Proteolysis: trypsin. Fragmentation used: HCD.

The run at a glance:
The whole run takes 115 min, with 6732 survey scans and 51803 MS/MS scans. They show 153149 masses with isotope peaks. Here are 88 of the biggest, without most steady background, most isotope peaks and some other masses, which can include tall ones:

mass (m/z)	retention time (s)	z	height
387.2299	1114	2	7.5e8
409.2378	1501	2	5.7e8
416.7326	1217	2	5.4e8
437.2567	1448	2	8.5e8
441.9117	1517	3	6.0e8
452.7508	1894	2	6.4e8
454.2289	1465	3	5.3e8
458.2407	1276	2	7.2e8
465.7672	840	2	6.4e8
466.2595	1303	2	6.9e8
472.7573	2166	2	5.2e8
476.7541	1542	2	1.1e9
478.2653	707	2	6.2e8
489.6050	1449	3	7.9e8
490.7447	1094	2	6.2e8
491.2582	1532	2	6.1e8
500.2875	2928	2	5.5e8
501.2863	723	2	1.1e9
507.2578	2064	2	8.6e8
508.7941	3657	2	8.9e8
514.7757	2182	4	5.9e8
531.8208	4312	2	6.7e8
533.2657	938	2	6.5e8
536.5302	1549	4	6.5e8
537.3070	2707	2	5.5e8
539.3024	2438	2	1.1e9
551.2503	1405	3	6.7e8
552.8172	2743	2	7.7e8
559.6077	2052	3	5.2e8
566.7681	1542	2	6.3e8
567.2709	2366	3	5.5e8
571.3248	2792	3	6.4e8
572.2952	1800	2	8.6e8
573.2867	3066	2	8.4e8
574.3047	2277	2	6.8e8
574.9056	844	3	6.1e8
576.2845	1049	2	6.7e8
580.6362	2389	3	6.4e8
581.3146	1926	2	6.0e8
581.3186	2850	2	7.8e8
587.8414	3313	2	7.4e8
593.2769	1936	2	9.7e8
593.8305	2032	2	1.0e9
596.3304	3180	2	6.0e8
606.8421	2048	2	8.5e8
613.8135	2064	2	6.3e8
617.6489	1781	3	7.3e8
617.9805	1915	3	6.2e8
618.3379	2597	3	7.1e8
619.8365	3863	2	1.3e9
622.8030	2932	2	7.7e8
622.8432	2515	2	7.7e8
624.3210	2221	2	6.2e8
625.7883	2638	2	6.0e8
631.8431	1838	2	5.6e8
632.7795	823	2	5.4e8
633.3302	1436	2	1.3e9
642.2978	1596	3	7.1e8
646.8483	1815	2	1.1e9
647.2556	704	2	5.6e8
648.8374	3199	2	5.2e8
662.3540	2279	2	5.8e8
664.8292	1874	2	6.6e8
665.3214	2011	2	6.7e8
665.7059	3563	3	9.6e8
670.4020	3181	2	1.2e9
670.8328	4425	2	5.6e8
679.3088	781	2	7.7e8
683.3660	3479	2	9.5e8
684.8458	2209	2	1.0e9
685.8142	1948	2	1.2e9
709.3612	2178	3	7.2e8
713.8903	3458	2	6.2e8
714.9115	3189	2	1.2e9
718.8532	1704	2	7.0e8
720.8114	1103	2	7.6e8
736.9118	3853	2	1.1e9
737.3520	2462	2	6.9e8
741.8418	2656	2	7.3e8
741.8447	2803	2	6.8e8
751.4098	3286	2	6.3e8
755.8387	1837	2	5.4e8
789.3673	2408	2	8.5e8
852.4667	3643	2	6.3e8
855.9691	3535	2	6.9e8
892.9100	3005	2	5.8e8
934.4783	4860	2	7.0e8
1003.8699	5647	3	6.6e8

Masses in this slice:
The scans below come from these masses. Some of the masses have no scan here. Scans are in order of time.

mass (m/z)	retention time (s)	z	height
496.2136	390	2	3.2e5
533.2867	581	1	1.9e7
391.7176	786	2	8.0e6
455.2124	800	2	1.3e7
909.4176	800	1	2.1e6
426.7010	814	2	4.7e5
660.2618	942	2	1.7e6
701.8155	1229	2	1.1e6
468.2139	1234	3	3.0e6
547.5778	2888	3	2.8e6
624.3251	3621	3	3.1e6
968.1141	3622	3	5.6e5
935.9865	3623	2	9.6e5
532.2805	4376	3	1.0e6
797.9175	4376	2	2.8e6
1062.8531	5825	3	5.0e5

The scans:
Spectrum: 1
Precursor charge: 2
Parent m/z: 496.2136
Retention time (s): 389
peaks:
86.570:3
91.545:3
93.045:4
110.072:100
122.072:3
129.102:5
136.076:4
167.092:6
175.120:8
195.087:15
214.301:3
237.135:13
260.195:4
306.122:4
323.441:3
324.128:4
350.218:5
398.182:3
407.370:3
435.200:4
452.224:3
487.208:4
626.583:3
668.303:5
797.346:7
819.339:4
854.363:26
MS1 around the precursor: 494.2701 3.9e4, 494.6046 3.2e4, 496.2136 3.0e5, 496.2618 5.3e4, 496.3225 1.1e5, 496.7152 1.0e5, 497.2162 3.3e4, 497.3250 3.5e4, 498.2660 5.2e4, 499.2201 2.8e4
Top candidate: HGESEYNR - 0.90
Fragment matches:
175.12,y1
452.22,y3
668.30,y5
797.35,y6
854.36,y7
195.09,b2
324.13,b3
435.20,y3-NH3
306.12,b3-H2O
167.09,a2
487.21,precursor-H2O^2
110.07,imm H
136.08,imm Y

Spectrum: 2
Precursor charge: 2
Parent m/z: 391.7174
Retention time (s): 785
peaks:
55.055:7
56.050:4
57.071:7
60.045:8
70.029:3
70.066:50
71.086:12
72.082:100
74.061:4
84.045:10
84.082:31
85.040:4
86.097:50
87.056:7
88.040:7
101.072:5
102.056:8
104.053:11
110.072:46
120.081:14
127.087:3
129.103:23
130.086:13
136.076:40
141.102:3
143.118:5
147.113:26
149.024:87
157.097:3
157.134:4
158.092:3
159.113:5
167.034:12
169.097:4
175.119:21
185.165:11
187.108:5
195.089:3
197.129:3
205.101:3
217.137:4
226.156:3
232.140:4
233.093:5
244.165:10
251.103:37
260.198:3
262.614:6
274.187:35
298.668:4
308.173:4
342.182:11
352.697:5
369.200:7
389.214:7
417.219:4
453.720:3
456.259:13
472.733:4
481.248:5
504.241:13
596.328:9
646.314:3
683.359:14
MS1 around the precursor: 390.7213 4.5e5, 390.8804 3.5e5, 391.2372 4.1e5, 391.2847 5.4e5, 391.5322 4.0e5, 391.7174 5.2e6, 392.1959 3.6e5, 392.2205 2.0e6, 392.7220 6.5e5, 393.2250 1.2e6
Top candidate: VSGGIHGR - 0.60; something else - 0.40
Fragment matches:
175.12,y1
232.14,y2
369.20,y3
596.33,y6
298.67,y6^2
683.36,y7
342.18,y7^2
187.11,b2
158.09,y1-NH3
169.10,b2-H2O
159.11,a2
308.17,int GIH
60.05,imm S
72.08,imm V
86.10,imm L/I
110.07,imm H

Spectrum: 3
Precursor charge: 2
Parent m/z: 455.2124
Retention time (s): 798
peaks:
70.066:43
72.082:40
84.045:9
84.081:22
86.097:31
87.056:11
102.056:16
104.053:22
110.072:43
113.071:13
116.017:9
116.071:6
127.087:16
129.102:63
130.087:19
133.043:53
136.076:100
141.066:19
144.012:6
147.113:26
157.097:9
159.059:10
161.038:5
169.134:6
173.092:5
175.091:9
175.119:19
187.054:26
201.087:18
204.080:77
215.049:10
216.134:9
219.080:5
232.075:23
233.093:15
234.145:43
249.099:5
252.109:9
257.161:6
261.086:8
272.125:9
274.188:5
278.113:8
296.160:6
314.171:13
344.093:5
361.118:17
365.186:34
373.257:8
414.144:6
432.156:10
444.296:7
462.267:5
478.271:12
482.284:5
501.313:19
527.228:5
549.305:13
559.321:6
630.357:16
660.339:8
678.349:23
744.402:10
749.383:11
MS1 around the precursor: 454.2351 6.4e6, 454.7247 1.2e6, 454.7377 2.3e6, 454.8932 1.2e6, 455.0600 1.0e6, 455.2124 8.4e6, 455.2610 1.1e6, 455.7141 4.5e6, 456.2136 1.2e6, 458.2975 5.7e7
Top candidate: C[Carbamidomethyl]AEAIMSK - 0.99
Fragment matches:
147.11,y1
234.15,y2
365.19,y3
478.27,y4
549.31,y5
678.35,y6
749.38,y7
232.08,b2
361.12,b3
432.16,b4
129.10,y1-H2O
130.09,y1-NH3
216.13,y2-H2O
660.34,y6-H2O
414.14,b4-H2O
527.23,b5-H2O
133.04,a1
204.08,a2
272.13,int AEA
296.16,int EAI-H2O
314.17,int EAI
84.05,imm E-H2O
84.08,imm K-NH3
86.10,imm L/I
102.06,imm E
104.05,imm M
Probably co-isolated: YNEGAVVR/2 at m/z 454.23, with y1 175.12, y2 274.19, b2 278.11, y3 373.26, y4 444.30, y5 501.31, y6 630.36, y7 744.40

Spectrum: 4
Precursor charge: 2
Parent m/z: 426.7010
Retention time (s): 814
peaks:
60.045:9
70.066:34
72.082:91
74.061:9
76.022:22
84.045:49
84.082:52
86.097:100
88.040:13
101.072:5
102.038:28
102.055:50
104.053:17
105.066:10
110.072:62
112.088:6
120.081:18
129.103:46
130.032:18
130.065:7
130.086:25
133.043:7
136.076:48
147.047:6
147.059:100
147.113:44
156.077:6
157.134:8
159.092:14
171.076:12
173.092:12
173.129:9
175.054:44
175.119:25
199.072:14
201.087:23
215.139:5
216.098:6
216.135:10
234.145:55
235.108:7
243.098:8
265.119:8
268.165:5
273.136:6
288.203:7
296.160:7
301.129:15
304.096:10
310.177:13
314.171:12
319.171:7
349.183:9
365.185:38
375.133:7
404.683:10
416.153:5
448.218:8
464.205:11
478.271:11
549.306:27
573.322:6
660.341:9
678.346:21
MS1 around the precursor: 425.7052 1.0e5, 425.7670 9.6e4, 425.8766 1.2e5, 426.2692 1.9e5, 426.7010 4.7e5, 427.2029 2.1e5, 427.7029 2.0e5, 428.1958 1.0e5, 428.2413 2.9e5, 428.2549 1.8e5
Compared with scan 3, this peptide measures about 57.02 Da lighter. Shared peaks include scan 3's y1, y2, y3, y4, y5 and y6. Moved by the same mass: that scan's b2 to 175.05, b3 to 304.10, b4 to 375.13.
Top candidate: CAEAIMSK - 0.99
Fragment matches:
147.11,y1
234.15,y2
365.19,y3
478.27,y4
549.31,y5
678.35,y6
175.05,b2
304.10,b3
375.13,b4
129.10,y1-H2O
130.09,y1-NH3
216.14,y2-H2O
660.34,y6-H2O
76.02,a1
147.06,a2
296.16,int EAI-H2O
314.17,int EAI
60.05,imm S
84.05,imm E-H2O
84.08,imm K-NH3
86.10,imm L/I
102.06,imm E
104.05,imm M

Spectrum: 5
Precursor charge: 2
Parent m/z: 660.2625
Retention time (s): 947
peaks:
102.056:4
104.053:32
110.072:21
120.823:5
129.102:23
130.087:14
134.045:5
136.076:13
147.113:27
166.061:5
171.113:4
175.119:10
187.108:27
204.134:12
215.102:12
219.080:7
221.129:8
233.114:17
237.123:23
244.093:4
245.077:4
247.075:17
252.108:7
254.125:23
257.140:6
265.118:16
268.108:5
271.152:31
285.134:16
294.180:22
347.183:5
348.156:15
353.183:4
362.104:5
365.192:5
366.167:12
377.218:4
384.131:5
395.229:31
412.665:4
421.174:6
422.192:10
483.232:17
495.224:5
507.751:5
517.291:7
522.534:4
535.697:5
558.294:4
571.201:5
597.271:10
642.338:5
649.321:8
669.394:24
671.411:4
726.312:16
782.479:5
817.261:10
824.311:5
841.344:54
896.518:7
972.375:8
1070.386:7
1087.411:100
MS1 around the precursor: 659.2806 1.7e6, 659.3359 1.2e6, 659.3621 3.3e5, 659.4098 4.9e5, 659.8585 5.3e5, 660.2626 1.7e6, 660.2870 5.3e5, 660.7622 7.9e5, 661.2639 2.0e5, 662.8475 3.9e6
Top candidate: NRPDNEDMDVD - 0.99
Fragment matches:
134.05,y1
233.11,y2
271.15,b2
483.23,b4
597.27,b5
726.31,b6
841.34,b7
421.17,b7^2
972.38,b8
1087.41,b9
215.10,y2-H2O
254.13,b2-NH3
824.31,b7-NH3
412.67,b7-NH3^2
1070.39,b9-NH3
535.70,b9-NH3^2
219.08,int DM-CO
244.09,int NE
245.08,int ED
247.08,int DM
362.10,int DMD
571.20,int PDNED
102.06,imm E
104.05,imm M
Probably co-isolated: FHHNIPPSALGK/2 at m/z 659.36, with y1 147.11, y2 204.13, b2 285.13, b3 422.19, b5 649.32, y7 669.39, y8 782.48, y9 896.52

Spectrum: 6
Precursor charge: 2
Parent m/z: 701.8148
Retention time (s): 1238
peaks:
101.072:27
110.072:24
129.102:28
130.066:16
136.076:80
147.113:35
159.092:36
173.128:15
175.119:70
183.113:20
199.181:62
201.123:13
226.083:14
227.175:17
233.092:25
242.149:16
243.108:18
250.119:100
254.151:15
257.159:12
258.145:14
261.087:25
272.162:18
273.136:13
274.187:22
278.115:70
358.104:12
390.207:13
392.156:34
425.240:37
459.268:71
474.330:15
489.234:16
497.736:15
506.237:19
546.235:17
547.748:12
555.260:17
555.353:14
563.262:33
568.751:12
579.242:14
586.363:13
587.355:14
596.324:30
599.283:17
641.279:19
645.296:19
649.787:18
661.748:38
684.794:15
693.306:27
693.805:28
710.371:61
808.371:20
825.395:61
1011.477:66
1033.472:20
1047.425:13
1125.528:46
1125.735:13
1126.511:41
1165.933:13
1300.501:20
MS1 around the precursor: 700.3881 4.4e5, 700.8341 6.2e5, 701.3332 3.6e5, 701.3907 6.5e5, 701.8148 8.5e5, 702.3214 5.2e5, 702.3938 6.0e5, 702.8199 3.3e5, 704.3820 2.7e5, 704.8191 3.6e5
Top candidate: NYNWDNHGQVR - 0.99
Fragment matches:
175.12,y1
274.19,y2
459.27,y4
596.32,y5
710.37,y6
825.40,y7
1011.48,y8
506.24,y8^2
1125.53,y9
563.26,y9^2
278.12,b2
392.16,b3
257.16,y2-NH3
808.37,y7-NH3
261.09,b2-NH3
250.12,a2
693.31,precursor-NH3^2
101.07,imm Q
110.07,imm H
136.08,imm Y
159.09,imm W
693.81,precursor-NH3^2 13C

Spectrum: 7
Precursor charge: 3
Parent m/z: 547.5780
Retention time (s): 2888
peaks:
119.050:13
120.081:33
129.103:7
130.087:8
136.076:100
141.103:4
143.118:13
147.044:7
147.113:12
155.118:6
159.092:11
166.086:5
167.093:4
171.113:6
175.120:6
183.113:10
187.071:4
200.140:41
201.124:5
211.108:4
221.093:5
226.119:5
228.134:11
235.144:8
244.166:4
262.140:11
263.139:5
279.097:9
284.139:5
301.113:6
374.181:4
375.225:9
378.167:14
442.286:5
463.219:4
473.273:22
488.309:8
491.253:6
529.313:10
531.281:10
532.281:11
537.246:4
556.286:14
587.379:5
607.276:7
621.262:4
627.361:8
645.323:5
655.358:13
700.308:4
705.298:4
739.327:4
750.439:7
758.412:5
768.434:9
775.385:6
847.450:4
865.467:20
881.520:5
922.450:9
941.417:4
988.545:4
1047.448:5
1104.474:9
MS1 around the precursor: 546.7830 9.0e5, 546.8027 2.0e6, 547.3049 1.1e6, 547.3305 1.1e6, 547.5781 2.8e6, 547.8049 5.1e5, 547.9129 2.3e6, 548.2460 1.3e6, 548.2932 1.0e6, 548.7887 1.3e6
Top candidate: YGENVHYEAFGHAF - 0.55; something else - 0.45
Fragment matches:
166.09,y1
374.18,y3
941.42,y8
739.33,y13^2
221.09,b2
700.31,b6
301.11,int GEN
120.08,imm F
136.08,imm Y

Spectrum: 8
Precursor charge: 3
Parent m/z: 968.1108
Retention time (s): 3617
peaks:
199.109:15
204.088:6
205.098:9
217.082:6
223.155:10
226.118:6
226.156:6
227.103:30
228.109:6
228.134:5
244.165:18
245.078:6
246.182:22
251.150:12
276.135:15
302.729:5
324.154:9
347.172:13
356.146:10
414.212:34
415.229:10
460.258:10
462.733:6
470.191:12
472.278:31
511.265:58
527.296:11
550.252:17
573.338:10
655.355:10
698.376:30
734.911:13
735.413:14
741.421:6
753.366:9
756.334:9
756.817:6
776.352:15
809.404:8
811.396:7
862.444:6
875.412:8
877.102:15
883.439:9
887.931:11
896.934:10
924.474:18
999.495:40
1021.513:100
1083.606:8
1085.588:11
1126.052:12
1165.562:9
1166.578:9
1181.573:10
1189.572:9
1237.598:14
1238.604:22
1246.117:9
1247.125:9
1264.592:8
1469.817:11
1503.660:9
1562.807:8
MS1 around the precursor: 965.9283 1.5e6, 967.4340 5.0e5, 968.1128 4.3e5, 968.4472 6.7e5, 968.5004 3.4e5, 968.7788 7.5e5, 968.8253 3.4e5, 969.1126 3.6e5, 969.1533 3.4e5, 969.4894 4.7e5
Top candidate: GFAALLDESEPEENYSEPPEPEPEVK - 0.90
Fragment matches:
246.18,y2
472.28,y4
698.38,y6
414.21,y7^2
924.47,y8
1021.51,y9
511.27,y9^2
1237.60,y11
205.10,b2
276.14,b3
347.17,b4
460.26,b5
573.34,b6
809.40,y7-H2O
199.11,int EP-CO
217.08,int ES
227.10,int EP
245.08,int DE
324.15,int EPP
356.15,int EPE
470.19,int PEEN
550.25,int PPEPE
1238.60,y11 13C

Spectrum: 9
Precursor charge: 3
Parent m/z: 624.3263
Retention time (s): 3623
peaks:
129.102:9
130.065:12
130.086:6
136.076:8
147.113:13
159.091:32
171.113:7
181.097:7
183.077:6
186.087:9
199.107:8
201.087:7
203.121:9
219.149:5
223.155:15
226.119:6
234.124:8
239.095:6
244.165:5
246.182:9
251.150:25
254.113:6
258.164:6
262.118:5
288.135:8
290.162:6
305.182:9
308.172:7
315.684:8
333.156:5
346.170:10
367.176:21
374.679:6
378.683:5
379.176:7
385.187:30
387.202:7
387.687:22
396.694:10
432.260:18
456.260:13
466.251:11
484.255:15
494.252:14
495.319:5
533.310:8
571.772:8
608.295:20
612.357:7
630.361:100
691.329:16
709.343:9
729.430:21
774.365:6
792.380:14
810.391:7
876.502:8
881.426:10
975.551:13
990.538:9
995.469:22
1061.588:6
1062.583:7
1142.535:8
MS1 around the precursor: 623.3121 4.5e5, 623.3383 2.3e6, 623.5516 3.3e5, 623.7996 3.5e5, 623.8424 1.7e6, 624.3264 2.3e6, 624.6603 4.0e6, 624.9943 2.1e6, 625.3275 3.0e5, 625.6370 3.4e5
Top candidate: HLGWNTTANFVPTWVK - 0.99
Fragment matches:
147.11,y1
246.18,y2
432.26,y3
533.31,y4
630.36,y5
315.68,y5^2
729.43,y6
876.50,y7
990.54,y8
1061.59,y9
251.15,b2
308.17,b3
494.25,b4
608.30,b5
709.34,b6
810.39,b7
881.43,b8
995.47,b9
1142.54,b10
571.77,b10^2
129.10,y1-H2O
130.09,y1-NH3
612.36,y5-H2O
290.16,b3-H2O
691.33,b6-H2O
346.17,b6-H2O^2
792.38,b7-H2O
396.69,b7-H2O^2
223.16,a2
171.11,int LG
181.10,int PT-H2O
186.09,int AN
199.11,int PT
234.12,int NF-CO
262.12,int NF
288.14,int TW
333.16,int ANF
367.18,int PTW-H2O
385.19,int PTW
387.20,int TWV
484.26,int VPTW
159.09,imm W
1062.58,y9 13C

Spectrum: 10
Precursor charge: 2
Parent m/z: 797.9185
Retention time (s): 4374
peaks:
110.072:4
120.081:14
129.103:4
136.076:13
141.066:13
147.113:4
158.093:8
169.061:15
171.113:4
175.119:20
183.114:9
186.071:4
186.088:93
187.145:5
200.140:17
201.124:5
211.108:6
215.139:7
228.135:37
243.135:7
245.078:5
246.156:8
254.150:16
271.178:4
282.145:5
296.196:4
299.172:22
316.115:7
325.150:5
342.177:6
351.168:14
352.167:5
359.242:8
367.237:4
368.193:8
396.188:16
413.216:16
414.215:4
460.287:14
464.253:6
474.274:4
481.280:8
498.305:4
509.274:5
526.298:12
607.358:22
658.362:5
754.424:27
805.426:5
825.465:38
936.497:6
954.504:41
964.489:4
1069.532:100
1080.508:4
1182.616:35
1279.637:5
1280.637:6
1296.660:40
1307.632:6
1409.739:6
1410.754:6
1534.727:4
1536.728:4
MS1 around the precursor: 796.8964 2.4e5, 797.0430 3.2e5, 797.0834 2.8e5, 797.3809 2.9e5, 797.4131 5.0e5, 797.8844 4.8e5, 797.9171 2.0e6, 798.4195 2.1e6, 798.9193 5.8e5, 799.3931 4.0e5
Top candidate: ANLNIDEAFFTLAR - 0.99
Fragment matches:
175.12,y1
246.16,y2
359.24,y3
460.29,y4
607.36,y5
754.42,y6
825.47,y7
954.50,y8
1069.53,y9
1182.62,y10
1296.66,y11
1409.74,y12
186.09,b2
299.17,b3
413.22,b4
526.30,b5
936.50,y8-H2O
1279.64,y11-NH3
169.06,b2-NH3
282.15,b3-NH3
396.19,b4-NH3
509.27,b5-NH3
158.09,a2
271.18,a3
498.31,a5
187.15,int TL-CO
200.14,int NL-CO
215.14,int TL
228.14,int NL
245.08,int DE
316.12,int DEA
342.18,int NLN
120.08,imm F
1280.64,y11-NH3 13C
1410.75,y12 13C

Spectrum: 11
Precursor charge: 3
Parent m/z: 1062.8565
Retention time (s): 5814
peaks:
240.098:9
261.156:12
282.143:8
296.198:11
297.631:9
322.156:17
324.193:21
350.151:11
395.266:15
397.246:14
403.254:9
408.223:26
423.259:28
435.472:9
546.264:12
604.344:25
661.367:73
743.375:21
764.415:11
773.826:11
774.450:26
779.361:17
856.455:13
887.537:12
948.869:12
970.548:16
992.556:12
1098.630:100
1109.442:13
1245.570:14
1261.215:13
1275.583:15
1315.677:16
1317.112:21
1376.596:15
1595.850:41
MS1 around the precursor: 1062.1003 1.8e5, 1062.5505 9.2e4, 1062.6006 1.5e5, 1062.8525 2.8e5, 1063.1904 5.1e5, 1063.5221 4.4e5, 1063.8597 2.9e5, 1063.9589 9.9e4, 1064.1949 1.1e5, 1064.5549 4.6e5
Top candidate: VTGSTGDLFGDGMAIWYTSEPNILGPVFGGK - 0.60; something else - 0.40
Fragment matches:
261.16,y3
408.22,y4
604.34,y6
661.37,y7
774.45,y8
887.54,y9
1098.63,y11

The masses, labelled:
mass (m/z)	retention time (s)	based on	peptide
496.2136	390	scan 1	HGESEYNR
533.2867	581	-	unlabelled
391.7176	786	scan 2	VSGGIHGR (uncertain)
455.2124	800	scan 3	C[Carbamidomethyl]AEAIMSK
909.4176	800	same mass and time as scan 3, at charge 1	C[Carbamidomethyl]AEAIMSK
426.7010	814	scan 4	CAEAIMSK
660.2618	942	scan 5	NRPDNEDMDVD
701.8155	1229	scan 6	NYNWDNHGQVR
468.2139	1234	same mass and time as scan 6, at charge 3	NYNWDNHGQVR
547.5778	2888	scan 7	YGENVHYEAFGHAF (uncertain)
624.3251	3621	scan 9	HLGWNTTANFVPTWVK
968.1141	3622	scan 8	GFAALLDESEPEENYSEPPEPEPEVK
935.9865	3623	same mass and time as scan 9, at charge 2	HLGWNTTANFVPTWVK
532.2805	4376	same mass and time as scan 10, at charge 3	ANLNIDEAFFTLAR
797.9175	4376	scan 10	ANLNIDEAFFTLAR
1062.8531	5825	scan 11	VTGSTGDLFGDGMAIWYTSEPNILGPVFGGK (uncertain)